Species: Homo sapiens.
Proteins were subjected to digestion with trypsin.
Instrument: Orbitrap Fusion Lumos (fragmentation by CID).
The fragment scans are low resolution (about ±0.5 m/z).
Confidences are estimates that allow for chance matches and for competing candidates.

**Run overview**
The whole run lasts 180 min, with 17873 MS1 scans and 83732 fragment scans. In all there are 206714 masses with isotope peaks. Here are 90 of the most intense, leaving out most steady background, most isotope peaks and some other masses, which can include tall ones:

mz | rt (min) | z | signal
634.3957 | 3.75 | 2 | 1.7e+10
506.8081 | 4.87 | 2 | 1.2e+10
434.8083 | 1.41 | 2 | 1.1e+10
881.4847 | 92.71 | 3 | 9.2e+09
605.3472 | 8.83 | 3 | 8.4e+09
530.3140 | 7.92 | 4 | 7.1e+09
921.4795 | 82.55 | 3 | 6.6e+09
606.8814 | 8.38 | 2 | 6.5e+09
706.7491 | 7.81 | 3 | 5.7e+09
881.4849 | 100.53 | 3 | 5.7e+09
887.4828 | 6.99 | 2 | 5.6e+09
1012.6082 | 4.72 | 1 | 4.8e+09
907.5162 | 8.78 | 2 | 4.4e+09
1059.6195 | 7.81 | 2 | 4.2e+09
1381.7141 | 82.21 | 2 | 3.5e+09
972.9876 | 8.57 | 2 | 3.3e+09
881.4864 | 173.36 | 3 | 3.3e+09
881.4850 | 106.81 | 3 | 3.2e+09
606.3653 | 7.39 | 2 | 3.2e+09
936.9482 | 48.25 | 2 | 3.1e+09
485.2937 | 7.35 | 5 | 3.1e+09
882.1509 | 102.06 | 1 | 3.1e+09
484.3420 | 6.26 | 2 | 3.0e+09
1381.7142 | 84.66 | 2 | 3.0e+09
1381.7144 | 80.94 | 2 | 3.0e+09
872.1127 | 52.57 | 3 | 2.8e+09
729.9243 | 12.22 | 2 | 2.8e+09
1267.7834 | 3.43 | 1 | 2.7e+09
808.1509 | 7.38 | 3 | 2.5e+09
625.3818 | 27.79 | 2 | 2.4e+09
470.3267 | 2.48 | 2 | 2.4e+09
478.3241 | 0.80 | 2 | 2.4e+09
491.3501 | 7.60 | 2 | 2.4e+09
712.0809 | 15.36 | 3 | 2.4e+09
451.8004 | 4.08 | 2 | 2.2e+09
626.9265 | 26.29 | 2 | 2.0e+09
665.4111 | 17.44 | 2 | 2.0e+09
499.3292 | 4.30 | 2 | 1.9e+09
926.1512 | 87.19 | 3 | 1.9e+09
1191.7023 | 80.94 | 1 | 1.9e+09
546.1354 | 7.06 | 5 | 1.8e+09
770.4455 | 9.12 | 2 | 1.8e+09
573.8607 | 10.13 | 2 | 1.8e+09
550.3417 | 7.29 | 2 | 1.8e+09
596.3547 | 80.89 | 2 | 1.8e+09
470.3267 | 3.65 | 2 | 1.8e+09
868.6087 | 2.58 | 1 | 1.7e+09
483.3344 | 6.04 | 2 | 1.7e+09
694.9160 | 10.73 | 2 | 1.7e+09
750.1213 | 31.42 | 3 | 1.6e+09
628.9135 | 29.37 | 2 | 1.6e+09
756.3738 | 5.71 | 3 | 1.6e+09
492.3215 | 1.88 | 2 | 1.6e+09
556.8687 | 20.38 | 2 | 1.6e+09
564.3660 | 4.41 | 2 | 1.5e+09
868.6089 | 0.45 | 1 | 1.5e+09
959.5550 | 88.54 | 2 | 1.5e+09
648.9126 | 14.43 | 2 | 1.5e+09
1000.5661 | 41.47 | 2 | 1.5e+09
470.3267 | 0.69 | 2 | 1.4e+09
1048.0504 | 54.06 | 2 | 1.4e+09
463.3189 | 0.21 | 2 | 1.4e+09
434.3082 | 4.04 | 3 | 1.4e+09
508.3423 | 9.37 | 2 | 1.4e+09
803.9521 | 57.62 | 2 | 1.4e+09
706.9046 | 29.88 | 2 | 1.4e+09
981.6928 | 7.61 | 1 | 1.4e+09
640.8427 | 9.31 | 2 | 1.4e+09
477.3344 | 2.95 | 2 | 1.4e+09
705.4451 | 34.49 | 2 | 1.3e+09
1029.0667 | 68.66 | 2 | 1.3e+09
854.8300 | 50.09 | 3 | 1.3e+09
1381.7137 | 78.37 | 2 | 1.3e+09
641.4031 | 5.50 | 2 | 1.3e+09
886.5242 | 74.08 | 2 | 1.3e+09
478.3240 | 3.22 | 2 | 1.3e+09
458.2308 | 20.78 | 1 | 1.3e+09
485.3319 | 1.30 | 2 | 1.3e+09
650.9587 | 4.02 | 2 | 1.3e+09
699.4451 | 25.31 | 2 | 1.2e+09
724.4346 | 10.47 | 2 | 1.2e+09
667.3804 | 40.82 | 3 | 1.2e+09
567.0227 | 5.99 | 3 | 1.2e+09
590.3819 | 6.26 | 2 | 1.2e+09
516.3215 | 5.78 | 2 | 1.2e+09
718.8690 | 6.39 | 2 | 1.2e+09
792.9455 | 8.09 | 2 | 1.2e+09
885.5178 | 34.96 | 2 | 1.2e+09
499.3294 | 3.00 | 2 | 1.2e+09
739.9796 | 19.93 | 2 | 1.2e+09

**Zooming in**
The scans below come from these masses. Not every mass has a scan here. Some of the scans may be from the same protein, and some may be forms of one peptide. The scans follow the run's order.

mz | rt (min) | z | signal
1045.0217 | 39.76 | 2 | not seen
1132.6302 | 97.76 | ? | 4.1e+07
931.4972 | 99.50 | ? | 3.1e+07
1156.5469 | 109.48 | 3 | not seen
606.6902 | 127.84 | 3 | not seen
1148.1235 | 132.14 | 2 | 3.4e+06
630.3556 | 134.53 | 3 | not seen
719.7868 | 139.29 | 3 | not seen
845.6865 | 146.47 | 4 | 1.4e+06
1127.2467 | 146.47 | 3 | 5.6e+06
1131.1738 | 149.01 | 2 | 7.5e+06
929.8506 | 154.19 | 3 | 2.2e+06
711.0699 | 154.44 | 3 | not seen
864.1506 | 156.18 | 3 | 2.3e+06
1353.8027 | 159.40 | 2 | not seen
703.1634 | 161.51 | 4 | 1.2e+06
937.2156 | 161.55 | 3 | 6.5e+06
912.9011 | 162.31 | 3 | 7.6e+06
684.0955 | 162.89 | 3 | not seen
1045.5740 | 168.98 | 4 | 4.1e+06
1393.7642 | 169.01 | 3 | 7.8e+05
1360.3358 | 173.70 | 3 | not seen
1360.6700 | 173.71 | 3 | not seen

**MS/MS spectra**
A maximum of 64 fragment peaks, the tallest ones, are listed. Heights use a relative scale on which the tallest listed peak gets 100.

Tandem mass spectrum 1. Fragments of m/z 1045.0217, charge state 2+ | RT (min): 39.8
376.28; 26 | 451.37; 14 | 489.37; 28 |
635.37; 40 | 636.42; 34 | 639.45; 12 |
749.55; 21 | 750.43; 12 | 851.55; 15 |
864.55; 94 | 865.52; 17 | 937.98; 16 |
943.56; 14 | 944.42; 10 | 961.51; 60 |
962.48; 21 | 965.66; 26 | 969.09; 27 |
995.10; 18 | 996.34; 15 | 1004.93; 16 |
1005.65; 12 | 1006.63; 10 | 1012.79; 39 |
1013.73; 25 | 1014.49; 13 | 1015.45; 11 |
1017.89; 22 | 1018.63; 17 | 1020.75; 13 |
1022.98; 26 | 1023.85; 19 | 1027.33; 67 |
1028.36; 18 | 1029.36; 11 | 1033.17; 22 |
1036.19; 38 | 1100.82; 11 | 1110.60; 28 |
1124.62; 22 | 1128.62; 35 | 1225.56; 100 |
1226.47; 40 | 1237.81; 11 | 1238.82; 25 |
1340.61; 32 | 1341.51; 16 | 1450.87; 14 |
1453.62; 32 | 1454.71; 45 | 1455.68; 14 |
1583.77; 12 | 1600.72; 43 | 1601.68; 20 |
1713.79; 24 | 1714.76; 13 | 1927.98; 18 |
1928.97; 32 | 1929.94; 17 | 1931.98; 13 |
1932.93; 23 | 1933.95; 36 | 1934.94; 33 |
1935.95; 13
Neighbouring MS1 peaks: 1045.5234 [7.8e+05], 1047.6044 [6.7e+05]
ID: (+304.21)-AIFLDTYPNDETTER
Match probability: 99%
From: Vesicular integral-membrane protein VIP36 (LMAN2, Q12907)
Explained peaks:
376.28 b1
489.37 b2
635.37 y5
749.55 b4
864.55 b5
865.52 b5+i
961.51 y8
962.48 y8+i
965.66 b6
1036.19 prec-18^2
1110.60 b7-18
1124.62 y9
1128.62 b7
1225.56 y10
1226.47 y10+i
1340.61 y11
1341.51 y11+i
1453.62 y12
1454.71 b10
1455.68 b10+i
1583.77 b11
1600.72 y13
1601.68 y13+i
1713.79 y14
1714.76 y14+i

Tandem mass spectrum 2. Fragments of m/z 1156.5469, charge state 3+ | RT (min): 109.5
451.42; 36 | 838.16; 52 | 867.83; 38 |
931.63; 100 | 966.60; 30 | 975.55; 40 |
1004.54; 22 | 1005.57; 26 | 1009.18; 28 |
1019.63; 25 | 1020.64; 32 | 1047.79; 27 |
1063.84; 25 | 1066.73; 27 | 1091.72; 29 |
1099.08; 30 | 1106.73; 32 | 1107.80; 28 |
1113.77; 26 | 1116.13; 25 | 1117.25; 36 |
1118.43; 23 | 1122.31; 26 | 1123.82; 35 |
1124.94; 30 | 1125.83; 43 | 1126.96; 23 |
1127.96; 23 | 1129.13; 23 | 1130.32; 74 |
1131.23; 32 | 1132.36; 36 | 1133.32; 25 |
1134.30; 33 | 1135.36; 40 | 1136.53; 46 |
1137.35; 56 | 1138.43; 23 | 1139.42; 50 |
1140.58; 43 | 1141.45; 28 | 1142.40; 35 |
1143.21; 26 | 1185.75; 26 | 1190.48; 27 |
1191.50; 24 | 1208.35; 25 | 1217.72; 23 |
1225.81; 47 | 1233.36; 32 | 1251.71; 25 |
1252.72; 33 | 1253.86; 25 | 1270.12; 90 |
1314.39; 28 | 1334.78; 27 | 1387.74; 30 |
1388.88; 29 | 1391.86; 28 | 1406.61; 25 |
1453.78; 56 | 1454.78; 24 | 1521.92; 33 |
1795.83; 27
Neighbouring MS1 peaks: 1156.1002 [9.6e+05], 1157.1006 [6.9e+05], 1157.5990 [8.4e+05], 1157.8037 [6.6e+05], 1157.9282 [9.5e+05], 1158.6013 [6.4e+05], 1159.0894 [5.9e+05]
ID: not identified

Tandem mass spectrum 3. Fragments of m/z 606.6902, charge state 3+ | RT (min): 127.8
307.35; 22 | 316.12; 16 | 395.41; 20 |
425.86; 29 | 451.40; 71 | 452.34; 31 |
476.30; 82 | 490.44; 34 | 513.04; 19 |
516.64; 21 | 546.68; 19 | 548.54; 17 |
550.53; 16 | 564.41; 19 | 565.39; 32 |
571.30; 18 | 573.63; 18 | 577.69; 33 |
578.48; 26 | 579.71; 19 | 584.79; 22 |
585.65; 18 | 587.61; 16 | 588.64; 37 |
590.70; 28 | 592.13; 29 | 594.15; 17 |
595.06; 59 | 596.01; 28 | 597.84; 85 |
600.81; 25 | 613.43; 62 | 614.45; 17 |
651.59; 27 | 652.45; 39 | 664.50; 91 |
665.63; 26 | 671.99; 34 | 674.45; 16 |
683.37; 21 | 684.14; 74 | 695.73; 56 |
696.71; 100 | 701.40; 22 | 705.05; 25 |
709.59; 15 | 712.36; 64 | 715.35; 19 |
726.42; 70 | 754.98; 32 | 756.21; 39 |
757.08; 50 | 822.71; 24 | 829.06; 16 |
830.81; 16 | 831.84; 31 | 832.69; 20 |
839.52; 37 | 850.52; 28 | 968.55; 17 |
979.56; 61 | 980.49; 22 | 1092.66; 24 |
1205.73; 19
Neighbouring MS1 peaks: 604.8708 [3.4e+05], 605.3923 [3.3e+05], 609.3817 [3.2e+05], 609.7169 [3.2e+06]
ID: (+304.21)-LFVWEILHSTIR
Match probability: 98%
From: Nuclear cap-binding protein subunit 1 (NCBP1, Q09161)
Explained peaks:
307.35 y5^2
476.30 y4
565.39 b2
577.69 y9^2
600.81 prec-18^3
613.43 y5
614.45 y5+i
664.50 b3
665.63 b3+i
671.99 b8^2
715.35 b9^2
726.42 y6
757.08 b10-18^2
822.71 b11^2
839.52 y7
850.52 b4
968.55 y8
979.56 b5
980.49 b5+i
1092.66 b6
1205.73 b7

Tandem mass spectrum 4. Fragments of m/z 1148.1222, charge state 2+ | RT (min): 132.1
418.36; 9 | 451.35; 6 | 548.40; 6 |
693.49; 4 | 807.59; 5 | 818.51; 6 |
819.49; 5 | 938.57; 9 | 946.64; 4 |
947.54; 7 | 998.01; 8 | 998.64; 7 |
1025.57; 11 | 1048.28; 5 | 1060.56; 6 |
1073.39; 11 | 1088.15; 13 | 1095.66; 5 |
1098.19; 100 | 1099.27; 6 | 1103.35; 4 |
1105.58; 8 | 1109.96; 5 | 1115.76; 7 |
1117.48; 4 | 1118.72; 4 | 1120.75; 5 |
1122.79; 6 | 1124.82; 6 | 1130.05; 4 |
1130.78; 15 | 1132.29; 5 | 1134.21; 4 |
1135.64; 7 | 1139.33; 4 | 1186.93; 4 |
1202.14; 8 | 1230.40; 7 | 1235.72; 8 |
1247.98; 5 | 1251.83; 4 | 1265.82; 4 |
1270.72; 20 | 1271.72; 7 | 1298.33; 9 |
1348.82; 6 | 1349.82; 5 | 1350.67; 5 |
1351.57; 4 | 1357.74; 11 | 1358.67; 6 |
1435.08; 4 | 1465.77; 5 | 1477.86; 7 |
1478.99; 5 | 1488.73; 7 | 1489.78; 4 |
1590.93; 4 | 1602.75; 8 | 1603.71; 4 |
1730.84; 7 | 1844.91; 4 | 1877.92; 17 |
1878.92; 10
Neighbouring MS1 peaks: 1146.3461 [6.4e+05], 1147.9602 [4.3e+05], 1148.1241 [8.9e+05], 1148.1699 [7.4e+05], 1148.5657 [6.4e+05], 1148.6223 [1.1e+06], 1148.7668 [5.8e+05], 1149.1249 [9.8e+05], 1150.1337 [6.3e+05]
ID: (+304.21)-IFQNMSPLLELSSENLR
Match probability: 99%
From: Importin-11 (IPO11, Q9UI26)
Explained peaks:
418.36 b1
548.40 b2-17
693.49 b3
807.59 b4
818.51 y7
938.57 b5
947.54 y8
1025.57 b6
1060.56 y9
1105.58 b7-17
1139.33 prec-18^2
1235.72 b8
1270.72 y11
1271.72 y11+i
1348.82 b9
1349.82 b9+i
1357.74 y12
1358.67 y12+i
1477.86 b10
1478.99 b10+i
1488.73 y13
1489.78 y13+i
1590.93 b11
1602.75 y14
1603.71 y14+i
1730.84 y15
1877.92 y16
1878.92 y16+i

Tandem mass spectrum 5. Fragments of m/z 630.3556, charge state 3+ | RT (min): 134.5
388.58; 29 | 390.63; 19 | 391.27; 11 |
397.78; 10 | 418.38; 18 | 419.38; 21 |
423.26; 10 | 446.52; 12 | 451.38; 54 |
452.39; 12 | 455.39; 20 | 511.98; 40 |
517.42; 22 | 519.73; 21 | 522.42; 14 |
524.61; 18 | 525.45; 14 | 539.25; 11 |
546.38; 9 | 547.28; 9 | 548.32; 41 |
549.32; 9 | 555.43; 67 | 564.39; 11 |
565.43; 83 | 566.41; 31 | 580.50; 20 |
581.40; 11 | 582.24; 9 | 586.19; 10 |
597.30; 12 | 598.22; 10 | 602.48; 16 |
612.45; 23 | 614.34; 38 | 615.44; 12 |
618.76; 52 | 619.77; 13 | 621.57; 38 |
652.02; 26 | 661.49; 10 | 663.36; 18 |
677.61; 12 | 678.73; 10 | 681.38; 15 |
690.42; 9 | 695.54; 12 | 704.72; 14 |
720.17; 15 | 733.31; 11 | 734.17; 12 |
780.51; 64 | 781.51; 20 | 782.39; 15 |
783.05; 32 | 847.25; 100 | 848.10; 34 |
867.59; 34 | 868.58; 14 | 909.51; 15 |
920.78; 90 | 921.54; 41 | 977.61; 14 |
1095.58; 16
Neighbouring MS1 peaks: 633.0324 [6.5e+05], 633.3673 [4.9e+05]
ID: (+304.21)-FQTIDLSPFLFTR
Match probability: 90%
From: FAD-dependent oxidoreductase domain-containing protein 1 (FOXRED1, Q96CU9)
Explained peaks:
423.26 y3
511.98 b6^2
548.32 y9^2
555.43 b7^2
580.50 b2
677.61 b9^2
681.38 b3
734.17 b10^2
780.51 y6
781.51 y6+i
867.59 y7
868.58 y7+i
909.51 b5
1095.58 y9

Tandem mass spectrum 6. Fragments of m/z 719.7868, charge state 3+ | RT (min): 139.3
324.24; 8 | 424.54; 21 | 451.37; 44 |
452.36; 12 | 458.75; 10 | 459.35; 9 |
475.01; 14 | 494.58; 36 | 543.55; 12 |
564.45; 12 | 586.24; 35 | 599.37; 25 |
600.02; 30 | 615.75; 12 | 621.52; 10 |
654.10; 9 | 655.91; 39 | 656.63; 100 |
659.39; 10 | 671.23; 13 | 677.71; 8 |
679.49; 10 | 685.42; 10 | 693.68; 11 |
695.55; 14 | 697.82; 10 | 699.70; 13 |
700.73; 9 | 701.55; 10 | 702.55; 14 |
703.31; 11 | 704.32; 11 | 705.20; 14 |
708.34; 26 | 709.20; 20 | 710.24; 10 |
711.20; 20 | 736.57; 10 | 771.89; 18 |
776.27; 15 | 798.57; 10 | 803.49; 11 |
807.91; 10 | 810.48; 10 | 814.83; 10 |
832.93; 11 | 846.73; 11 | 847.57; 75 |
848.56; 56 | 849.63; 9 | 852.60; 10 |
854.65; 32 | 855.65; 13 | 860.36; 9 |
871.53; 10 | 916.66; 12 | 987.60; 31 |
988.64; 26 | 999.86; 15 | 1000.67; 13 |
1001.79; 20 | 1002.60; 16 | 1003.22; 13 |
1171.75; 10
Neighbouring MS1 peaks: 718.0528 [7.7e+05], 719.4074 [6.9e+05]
ID: (+304.21)-GVAASLLAPLLPEGIK(+304.21)
Match probability: 99%
From: Formin-binding protein 4 (FNBP4, Q8N3X1)
Explained peaks:
424.54 y5^2
451.37 y1
452.36 y1+i
494.58 b8^2
564.45 y2
586.24 y8^2
599.37 b10^2
621.52 y3 or y9^2
655.91 b11^2
803.49 b6
847.57 y5
916.66 b7
987.60 b8

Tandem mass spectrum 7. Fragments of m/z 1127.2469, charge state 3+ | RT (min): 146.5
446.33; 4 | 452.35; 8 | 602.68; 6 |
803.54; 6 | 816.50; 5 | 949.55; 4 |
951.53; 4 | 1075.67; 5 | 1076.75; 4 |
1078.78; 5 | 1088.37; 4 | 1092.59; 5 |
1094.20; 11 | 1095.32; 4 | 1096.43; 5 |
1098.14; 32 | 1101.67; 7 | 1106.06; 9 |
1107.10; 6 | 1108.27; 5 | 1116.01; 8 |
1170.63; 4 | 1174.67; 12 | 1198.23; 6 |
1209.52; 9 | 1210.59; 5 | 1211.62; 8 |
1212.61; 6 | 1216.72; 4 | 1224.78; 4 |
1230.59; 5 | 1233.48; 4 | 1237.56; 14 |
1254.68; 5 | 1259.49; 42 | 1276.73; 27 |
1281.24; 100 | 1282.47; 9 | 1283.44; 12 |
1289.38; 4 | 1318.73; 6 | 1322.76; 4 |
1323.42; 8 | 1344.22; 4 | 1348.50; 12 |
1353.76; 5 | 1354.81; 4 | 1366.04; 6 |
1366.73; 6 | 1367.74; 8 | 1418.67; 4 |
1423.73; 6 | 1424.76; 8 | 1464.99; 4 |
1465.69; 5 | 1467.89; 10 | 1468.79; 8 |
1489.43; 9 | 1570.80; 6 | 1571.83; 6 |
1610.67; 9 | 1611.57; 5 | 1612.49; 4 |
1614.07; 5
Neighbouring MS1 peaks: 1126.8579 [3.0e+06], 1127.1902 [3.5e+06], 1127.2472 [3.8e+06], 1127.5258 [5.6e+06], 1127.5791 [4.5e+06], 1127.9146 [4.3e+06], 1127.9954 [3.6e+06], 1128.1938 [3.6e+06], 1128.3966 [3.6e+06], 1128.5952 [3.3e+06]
ID: (+304.21)-VWNVAENSYVETLFGHQDAVAALDALSR
Match probability: 90%
From: U3 small nucleolar RNA-interacting protein 2 (RRP9, O43818)
Explained peaks:
446.33 y4
803.54 b4
816.50 y8
1101.67 y11
1211.62 y12-18
1289.38 y24^2
1353.76 b22^2
1366.73 y13
1367.74 b9
1423.73 y14
1467.89 b24^2
1570.80 y15
1571.83 y15+i

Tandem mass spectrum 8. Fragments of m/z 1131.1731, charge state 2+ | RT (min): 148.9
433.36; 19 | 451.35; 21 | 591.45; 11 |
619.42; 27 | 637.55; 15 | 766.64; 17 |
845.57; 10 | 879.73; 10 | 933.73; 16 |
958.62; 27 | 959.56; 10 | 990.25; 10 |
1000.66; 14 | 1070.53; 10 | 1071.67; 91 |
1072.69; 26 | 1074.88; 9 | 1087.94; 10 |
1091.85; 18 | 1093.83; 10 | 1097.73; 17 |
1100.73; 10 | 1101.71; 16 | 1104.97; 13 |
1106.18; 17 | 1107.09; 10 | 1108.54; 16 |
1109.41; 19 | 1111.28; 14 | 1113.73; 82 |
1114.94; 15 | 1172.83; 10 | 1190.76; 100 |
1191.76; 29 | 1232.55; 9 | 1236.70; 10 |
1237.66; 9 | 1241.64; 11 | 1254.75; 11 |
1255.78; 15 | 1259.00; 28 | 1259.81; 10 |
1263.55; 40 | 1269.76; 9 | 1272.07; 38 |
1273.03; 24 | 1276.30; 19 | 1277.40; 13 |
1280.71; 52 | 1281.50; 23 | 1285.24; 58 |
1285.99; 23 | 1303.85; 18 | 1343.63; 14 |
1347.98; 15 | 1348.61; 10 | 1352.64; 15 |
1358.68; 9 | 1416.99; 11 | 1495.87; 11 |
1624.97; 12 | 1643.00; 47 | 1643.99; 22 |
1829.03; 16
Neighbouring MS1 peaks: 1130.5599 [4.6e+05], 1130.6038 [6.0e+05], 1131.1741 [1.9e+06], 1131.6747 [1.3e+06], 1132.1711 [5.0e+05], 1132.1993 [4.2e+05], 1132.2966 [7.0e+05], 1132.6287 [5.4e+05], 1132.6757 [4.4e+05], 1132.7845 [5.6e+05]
ID: (+304.21)-QWPELIPTLIESVK(+304.21)
Match probability: 99%
From: Importin-11 (IPO11, Q9UI26)
Explained peaks:
433.36 b1
451.35 y1
591.45 a2
619.42 b2
637.55 y3
766.64 y4
845.57 b4
879.73 y5
958.62 b5
959.56 b5+i
1071.67 b6
1072.69 b6+i
1093.83 y7
1190.76 y8
1191.76 y8+i
1269.76 b8
1303.85 y9
1416.99 y10
1495.87 b10
1624.97 b11
1643.00 y12
1643.99 y12+i
1829.03 y13

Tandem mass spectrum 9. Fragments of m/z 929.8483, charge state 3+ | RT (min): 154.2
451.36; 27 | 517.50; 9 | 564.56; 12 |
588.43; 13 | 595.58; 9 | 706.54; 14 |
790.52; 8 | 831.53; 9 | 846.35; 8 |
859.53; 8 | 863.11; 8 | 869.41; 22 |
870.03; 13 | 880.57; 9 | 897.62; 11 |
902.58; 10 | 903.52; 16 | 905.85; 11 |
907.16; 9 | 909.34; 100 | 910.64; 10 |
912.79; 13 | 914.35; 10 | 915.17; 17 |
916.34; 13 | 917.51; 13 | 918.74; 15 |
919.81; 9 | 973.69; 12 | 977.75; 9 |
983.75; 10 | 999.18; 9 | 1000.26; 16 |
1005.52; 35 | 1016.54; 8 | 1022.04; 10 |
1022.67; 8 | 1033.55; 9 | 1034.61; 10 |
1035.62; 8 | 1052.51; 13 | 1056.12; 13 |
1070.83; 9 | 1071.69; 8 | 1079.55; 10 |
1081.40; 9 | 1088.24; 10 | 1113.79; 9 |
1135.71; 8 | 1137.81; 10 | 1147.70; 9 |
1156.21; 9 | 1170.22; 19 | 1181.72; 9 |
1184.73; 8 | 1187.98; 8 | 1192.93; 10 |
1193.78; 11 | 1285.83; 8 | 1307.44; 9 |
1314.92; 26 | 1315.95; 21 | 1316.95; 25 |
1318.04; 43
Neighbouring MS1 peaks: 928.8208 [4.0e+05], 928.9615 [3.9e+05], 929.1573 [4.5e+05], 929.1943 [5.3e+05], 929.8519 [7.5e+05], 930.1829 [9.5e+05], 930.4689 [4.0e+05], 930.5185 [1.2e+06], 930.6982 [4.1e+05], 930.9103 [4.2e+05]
ID: (+304.21)-VLLQNTSFFSSLLNEMAHK(+304.21)
Match probability: 90%
From: Importin-11 (IPO11, Q9UI26)
Explained peaks:
451.36 y1
517.50 b2 or y6^2
588.43 y2
790.52 y4
973.69 b6
1016.54 y6-17
1033.55 y6
1079.55 y16^2
1192.93 y18^2

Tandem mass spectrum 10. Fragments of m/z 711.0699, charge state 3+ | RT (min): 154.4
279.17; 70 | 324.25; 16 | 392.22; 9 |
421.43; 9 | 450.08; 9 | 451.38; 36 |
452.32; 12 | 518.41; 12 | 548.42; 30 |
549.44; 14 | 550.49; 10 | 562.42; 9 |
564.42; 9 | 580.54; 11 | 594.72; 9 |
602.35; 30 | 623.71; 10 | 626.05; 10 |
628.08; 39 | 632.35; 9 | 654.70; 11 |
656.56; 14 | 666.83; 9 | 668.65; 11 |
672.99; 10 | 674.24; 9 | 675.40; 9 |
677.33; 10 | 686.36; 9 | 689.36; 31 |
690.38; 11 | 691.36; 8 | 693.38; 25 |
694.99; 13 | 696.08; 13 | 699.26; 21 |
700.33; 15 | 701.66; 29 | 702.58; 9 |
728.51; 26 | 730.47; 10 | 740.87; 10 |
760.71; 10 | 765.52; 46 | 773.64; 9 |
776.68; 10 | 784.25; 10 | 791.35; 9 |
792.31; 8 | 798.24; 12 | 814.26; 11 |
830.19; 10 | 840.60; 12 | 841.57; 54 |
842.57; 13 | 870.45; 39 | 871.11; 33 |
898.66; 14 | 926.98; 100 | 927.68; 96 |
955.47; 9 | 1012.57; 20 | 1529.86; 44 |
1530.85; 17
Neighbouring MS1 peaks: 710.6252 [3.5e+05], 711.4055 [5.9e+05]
ID: (+304.21)-VNPILGPQMFQPILPY
Match probability: 99%
From: Importin-11 (IPO11, Q9UI26)
Explained peaks:
279.17 y2
392.22 y3
518.41 b2
562.42 b8^2
602.35 y5
628.08 b9^2
701.66 b10^2
728.51 b4
730.47 y6
765.52 b11^2
814.26 b12^2
841.57 b5
842.57 b5+i
870.45 b13^2
898.66 b6
926.98 b14^2
1529.86 b11
1530.85 b11+i

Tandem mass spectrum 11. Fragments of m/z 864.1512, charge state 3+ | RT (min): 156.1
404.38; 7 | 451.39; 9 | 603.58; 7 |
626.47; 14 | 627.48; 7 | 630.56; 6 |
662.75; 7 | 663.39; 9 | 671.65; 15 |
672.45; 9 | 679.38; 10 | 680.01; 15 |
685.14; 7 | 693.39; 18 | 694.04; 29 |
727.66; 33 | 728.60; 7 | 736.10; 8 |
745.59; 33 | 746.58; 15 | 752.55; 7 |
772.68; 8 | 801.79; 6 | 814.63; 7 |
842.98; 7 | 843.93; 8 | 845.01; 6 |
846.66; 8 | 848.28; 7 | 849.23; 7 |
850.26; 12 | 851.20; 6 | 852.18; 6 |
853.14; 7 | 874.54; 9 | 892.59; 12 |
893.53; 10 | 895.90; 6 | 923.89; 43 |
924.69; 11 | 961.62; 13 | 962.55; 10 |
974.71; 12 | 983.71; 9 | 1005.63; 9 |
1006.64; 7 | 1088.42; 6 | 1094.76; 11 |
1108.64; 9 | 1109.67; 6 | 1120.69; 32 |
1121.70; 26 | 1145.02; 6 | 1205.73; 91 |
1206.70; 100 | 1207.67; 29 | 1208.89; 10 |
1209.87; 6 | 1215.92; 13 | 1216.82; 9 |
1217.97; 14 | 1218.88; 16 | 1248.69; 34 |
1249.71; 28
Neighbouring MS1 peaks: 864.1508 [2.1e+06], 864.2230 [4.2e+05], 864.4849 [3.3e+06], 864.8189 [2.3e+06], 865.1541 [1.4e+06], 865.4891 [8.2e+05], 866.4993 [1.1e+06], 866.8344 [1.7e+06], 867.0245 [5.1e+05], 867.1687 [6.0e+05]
ID: (+304.21)-VLLDFLDQHPFSFTPLIQR
Match probability: 99%
From: Importin-11 (IPO11, Q9UI26)
Explained peaks:
404.38 b1
603.58 y10^2
626.47 y5
627.48 y5+i
630.56 b3
693.39 b9^2
736.10 y12^2
745.59 b4
746.58 b4+i
850.26 y14^2 or b12-18^2
874.54 y7
892.59 b5
923.89 y15^2
961.62 y8
1005.63 b6
1006.64 b6+i
1088.42 b16^2
1108.64 y9
1109.67 y9+i
1120.69 b7
1121.70 b7+i
1205.73 y10
1248.69 b8
1249.71 b8+i

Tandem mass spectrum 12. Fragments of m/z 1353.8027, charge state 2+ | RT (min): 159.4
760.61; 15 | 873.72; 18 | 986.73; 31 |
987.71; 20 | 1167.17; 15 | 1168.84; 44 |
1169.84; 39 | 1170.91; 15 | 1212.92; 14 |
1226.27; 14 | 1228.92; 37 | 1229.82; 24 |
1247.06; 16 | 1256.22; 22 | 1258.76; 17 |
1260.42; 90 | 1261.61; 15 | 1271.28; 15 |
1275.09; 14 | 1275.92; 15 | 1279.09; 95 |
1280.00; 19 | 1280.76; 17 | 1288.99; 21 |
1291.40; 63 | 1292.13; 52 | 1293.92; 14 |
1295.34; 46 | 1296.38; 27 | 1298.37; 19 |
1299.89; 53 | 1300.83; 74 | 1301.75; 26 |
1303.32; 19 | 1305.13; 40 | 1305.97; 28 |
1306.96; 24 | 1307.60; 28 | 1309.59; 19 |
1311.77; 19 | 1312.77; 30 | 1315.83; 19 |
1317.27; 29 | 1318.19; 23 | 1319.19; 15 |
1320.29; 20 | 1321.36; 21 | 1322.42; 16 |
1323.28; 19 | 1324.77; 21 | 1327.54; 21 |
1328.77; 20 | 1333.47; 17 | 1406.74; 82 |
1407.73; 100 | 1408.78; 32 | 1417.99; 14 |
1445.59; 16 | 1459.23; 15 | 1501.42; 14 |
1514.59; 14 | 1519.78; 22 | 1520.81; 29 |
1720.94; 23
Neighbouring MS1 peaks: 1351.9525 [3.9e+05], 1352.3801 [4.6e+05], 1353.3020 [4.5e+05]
ID: (+304.21)-LSALALLSLLPSDNSVIQDK(+304.21) via the M+1 peak
Match probability: 75%
Could also be: something unlisted [25%]
From: Importin-11 (IPO11, Q9UI26), if the peptide is right
Explained peaks:
760.61 b5
873.72 b6
986.73 b7
987.71 b7+i
1168.84 b9-18
1169.84 b9-18+i
1299.89 b10
1309.59 y9
1406.74 y10
1519.78 y11

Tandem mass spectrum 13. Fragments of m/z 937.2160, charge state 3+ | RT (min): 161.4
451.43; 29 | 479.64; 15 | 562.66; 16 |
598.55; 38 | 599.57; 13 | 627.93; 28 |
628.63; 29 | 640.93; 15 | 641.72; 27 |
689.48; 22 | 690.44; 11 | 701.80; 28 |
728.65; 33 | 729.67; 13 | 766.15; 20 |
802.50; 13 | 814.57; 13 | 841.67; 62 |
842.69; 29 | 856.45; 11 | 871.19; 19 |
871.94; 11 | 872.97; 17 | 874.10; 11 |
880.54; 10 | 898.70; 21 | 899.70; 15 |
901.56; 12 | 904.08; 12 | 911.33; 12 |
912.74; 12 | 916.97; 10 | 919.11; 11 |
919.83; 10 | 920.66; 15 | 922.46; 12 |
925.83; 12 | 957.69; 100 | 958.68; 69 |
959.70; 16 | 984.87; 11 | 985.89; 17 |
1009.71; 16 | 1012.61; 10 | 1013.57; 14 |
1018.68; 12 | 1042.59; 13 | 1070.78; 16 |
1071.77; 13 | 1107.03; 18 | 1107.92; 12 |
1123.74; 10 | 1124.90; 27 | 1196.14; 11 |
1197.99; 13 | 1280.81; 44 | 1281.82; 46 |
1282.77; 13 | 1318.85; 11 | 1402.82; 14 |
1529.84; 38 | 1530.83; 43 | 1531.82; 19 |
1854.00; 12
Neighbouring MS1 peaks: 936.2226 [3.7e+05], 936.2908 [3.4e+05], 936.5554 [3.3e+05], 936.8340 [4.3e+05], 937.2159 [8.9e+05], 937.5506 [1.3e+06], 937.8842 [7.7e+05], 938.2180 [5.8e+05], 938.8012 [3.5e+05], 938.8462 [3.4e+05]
Relative to scan 10, the neutral mass is about 678.44 Da heavier. The peaks in common include scan 10's b4, b5, b6, b9^2, b10^2 and b11. Moved by the same mass: scan 10's y2 to 957.69 (y5 here), y3 to 1070.78 (y6 here), y5 to 1280.81 (y8 here).
ID: (+304.21)-VNPILGPQMFQPILPYVFK(+304.21)
Match probability: 99%
From: Importin-11 (IPO11, Q9UI26)
Explained peaks:
451.43 y1
479.64 y5^2
598.55 y2
599.57 y2+i
627.93 b9^2
701.80 b10^2
728.65 b4
729.67 b4+i
841.67 b5
842.69 b5+i
898.70 b6
899.70 b6+i
957.69 y5
958.68 y5+i
1070.78 y6
1071.77 y6+i
1107.03 b17^2
1123.74 b8
1280.81 y8
1529.84 b11
1530.83 b11+i

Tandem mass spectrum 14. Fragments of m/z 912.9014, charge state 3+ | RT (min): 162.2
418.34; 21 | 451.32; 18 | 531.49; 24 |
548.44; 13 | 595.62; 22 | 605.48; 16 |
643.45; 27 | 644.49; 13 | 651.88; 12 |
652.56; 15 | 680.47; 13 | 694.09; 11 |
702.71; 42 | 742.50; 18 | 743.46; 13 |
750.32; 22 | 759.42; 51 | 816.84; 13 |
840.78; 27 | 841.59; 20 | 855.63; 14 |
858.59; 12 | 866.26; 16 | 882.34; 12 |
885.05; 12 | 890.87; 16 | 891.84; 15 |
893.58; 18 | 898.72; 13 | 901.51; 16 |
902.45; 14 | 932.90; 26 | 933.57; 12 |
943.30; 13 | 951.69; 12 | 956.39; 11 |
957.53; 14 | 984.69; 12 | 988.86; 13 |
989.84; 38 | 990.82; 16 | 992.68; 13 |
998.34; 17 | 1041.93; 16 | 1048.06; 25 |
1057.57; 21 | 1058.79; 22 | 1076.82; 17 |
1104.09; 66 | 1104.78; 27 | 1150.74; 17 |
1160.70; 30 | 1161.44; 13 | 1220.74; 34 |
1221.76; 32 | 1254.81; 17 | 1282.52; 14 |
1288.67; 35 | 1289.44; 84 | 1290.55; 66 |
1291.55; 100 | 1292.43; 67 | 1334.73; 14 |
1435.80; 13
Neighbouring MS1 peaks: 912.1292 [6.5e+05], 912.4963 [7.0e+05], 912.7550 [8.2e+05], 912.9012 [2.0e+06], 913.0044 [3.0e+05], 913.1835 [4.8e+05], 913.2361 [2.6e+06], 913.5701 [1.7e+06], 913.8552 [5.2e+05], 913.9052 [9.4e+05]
ID: (+304.21)-LLPEK(+304.21)LTIYTTLVGLLNAR
Match probability: 99%
From: Nuclear cap-binding protein subunit 1 (NCBP1, Q09161)
Explained peaks:
418.34 b1
531.49 b2
595.62 b5^2
643.45 y6
644.49 y6+i
651.88 b6^2
702.71 b7^2
742.50 y7
759.42 b8^2
840.78 b9^2
855.63 y8
998.34 b12^2
1057.57 y10
1104.09 y17^2
1220.74 y11
1221.76 y11+i

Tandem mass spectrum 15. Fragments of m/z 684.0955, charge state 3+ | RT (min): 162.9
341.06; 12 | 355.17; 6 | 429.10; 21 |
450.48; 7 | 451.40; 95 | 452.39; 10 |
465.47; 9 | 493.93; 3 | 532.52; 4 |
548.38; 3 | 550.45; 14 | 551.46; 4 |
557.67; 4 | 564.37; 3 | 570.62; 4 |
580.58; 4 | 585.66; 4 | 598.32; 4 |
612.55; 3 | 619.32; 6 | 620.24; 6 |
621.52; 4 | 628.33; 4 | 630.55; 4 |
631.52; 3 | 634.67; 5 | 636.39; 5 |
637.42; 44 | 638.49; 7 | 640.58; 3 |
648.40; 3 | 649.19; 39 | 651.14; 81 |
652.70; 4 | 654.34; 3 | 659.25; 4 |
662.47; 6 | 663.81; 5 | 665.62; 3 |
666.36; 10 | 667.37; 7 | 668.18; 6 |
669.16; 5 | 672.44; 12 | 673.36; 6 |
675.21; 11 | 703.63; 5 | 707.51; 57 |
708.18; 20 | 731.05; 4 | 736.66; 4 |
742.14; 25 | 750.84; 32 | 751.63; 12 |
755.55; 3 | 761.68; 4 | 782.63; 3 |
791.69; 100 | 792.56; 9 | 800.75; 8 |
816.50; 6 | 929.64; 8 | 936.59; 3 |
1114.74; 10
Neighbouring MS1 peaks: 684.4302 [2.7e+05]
ID: (+304.21)-VIWLIGQWISVK(+304.21)
Match probability: 99%
From: Importin-11 (IPO11, Q9UI26)
Explained peaks:
451.40 y1
452.39 y1+i
465.47 b5^2
493.93 b6^2
550.45 y2
551.46 y2+i
637.42 y3
638.49 y3+i
651.14 b8^2
703.63 b3
707.51 b9^2
742.14 b10-18^2
750.84 b10^2
791.69 b11-18^2
816.50 b4
929.64 b5
936.59 y5
1114.74 b7

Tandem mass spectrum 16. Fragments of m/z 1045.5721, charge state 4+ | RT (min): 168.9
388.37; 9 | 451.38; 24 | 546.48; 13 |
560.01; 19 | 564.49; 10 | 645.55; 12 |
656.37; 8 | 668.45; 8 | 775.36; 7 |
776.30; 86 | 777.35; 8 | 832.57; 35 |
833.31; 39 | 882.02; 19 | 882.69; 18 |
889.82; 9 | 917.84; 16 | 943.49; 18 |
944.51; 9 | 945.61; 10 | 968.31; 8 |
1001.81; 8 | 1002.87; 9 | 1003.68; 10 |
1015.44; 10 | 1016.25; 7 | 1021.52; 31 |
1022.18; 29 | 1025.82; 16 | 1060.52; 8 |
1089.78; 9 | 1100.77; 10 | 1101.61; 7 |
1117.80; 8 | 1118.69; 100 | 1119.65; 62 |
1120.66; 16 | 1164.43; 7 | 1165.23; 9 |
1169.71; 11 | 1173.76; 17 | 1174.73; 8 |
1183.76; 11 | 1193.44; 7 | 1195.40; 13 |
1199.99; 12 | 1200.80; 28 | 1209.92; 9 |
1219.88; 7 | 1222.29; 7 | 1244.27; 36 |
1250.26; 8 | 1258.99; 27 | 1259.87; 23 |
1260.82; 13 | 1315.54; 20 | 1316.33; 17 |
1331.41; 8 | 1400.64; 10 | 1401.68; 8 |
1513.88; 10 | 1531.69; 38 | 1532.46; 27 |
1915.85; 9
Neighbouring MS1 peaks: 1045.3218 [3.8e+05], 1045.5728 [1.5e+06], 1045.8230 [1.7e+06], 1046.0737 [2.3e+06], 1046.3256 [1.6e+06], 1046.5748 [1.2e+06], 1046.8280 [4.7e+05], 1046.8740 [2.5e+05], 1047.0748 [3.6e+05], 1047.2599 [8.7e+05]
ID: (+42.01)-MDLNSASTVVLQVLTQATSQDTAVLK(+304.21)PAEEQLK(+304.21)
Match probability: 99%
From: Importin-11 (IPO11, Q9UI26)
Explained peaks:
451.38 y1
546.48 y2-18
560.01 y7^2
564.49 y2
656.37 b6-18
776.30 y8^2
832.57 y9^2
882.02 y10^2
889.82 y19^3
917.84 y11^2
943.49 b9-18
944.51 b9-18+i
968.31 y12^2
1001.81 b19^2
1003.68 y6-18
1021.52 y6
1025.82 y13^2
1060.52 b10
1089.78 y14^2
1100.77 y7-18 or y25-18^3
1118.69 y7
1119.65 y7+i
1164.43 b22-18^2
1169.71 y27^3
1173.76 b22^2 or b11
1183.76 y16^2
1193.44 y28^3
1222.29 y29^3
1258.99 b24^2
1315.54 b25^2
1400.64 b13
1401.68 b13+i
1513.88 b14
1531.69 b26^2

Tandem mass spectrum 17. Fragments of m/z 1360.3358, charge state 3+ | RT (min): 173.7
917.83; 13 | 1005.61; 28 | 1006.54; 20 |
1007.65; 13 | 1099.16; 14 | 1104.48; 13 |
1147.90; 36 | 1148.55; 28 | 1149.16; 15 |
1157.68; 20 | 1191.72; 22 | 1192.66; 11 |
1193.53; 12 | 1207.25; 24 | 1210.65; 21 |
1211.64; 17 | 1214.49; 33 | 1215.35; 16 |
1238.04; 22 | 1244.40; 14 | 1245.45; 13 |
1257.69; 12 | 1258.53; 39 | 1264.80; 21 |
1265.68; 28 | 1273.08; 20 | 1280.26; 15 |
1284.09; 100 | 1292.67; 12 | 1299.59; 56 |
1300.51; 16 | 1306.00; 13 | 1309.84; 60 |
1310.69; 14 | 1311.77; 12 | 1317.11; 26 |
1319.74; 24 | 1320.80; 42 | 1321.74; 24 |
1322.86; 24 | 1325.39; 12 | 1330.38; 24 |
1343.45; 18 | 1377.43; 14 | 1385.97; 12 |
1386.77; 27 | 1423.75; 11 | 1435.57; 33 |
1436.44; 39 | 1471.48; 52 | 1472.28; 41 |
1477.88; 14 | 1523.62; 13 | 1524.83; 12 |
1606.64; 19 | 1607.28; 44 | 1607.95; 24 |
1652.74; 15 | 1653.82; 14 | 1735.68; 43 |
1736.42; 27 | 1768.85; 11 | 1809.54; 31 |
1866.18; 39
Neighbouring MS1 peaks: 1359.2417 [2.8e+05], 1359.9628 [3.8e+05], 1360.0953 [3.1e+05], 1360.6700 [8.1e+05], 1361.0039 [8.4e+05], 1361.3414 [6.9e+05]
ID: (+304.21)-AQQEMLGEQGFQSLMETVDTEIVTQLQEFLQGF
Match probability: 60%
Could also be: something unlisted [40%]
From: Importin-11 (IPO11, Q9UI26), if the peptide is right
Explained peaks:
1005.61 b6
1006.54 b6+i
1147.90 b18-18^2
1191.72 b8
1192.66 b8+i
1210.65 y10
1211.64 y10+i
1214.49 b19^2
1264.80 b20^2
1292.67 y11-17
1309.84 y11
1310.69 y11+i
1319.74 b9
1385.97 b22^2
1435.57 b23^2
1523.62 b11
1606.64 b26^2
1652.74 y14
1653.82 y14+i

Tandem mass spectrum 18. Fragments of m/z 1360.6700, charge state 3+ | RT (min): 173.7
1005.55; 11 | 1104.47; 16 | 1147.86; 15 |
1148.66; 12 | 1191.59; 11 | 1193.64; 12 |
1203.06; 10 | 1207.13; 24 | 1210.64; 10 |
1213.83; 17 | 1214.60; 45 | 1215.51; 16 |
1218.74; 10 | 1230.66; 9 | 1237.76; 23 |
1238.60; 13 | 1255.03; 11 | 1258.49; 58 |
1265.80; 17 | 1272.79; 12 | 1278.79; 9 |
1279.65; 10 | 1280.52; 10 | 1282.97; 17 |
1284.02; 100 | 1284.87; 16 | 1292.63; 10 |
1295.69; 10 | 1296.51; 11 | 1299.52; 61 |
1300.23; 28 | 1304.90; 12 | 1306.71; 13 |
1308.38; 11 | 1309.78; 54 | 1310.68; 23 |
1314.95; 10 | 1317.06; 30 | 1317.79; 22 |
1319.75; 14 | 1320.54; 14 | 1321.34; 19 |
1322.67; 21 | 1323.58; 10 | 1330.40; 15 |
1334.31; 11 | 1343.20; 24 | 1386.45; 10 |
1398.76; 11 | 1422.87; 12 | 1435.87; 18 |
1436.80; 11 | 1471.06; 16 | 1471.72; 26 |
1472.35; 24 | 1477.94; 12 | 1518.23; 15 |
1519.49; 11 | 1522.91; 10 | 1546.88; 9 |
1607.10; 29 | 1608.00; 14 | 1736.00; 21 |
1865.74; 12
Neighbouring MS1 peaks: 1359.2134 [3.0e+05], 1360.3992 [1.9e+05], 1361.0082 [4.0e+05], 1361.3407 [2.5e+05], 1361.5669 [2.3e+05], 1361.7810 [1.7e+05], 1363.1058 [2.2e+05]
ID: (+304.21)-AQQEMLGEQGFQSLMETVDTEIVTQLQEFLQGF via the M+1 peak
Match probability: 30%
Could also be: (+304.21)-AQQEMLGEQ(+0.98)GFQSLMETVDTEIVTQLQEFLQGF [10%]; (+304.21)-AQQEMLGEQGFQ(+0.98)SLMETVDTEIVTQLQEFLQGF [10%]; something unlisted [50%]
From: Importin-11 (IPO11, Q9UI26), if the peptide is right
Explained peaks, assuming the first:
1005.55 b6
1191.59 b8
1210.64 y10
1292.63 y11-17
1309.78 y11
1310.68 y11+i
1319.75 b9
1422.87 y12

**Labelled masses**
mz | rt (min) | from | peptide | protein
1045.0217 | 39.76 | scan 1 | (+304.21)-AIFLDTYPNDETTER | LMAN2
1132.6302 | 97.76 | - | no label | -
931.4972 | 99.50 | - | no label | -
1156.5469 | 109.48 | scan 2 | no label | -
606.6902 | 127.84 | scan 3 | (+304.21)-LFVWEILHSTIR | NCBP1
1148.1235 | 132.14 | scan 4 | (+304.21)-IFQNMSPLLELSSENLR | IPO11
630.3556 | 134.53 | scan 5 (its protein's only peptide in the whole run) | (+304.21)-FQTIDLSPFLFTR | FOXRED1 (rests on one peptide)
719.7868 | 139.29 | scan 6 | (+304.21)-GVAASLLAPLLPEGIK(+304.21) | FNBP4
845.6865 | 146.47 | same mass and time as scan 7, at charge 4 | (+304.21)-VWNVAENSYVETLFGHQDAVAALDALSR | RRP9
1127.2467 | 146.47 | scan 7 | (+304.21)-VWNVAENSYVETLFGHQDAVAALDALSR | RRP9
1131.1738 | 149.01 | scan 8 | (+304.21)-QWPELIPTLIESVK(+304.21) | IPO11
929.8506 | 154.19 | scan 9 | (+304.21)-VLLQNTSFFSSLLNEMAHK(+304.21) | IPO11
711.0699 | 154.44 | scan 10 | (+304.21)-VNPILGPQMFQPILPY | IPO11
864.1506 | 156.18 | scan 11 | (+304.21)-VLLDFLDQHPFSFTPLIQR | IPO11
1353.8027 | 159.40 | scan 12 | (+304.21)-LSALALLSLLPSDNSVIQDK(+304.21) via the M+1 peak (uncertain) | IPO11, if the peptide is right
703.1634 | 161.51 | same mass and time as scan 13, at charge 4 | (+304.21)-VNPILGPQMFQPILPYVFK(+304.21) | IPO11
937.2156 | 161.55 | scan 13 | (+304.21)-VNPILGPQMFQPILPYVFK(+304.21) | IPO11
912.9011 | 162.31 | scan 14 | (+304.21)-LLPEK(+304.21)LTIYTTLVGLLNAR | NCBP1
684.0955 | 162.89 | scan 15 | (+304.21)-VIWLIGQWISVK(+304.21) | IPO11
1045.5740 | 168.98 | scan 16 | (+42.01)-MDLNSASTVVLQVLTQATSQDTAVLK(+304.21)PAEEQLK(+304.21) | IPO11
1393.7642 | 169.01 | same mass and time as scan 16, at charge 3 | (+42.01)-MDLNSASTVVLQVLTQATSQDTAVLK(+304.21)PAEEQLK(+304.21) | IPO11
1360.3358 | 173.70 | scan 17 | (+304.21)-AQQEMLGEQGFQSLMETVDTEIVTQLQEFLQGF (uncertain) | IPO11, if the peptide is right
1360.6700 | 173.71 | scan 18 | (+304.21)-AQQEMLGEQGFQSLMETVDTEIVTQLQEFLQGF via the M+1 peak (only a guess) | IPO11, if the peptide is right

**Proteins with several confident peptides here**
- Scans 3 and 14: 2 peptides of Nuclear cap-binding protein subunit 1 (NCBP1, Q09161). These scans cover residues 78-96 and 635-646 of its 790 residues.
- Scans 4, 8, 9, 10, 11, 13, 15 and 16: 8 peptides of Importin-11 (IPO11, Q9UI26). These scans cover residues 1-33, 124-137, 276-294, 496-507, 688-704, 758-776 and 798-816 of its 975 residues. Scans 12, 17 and 18 may belong here too.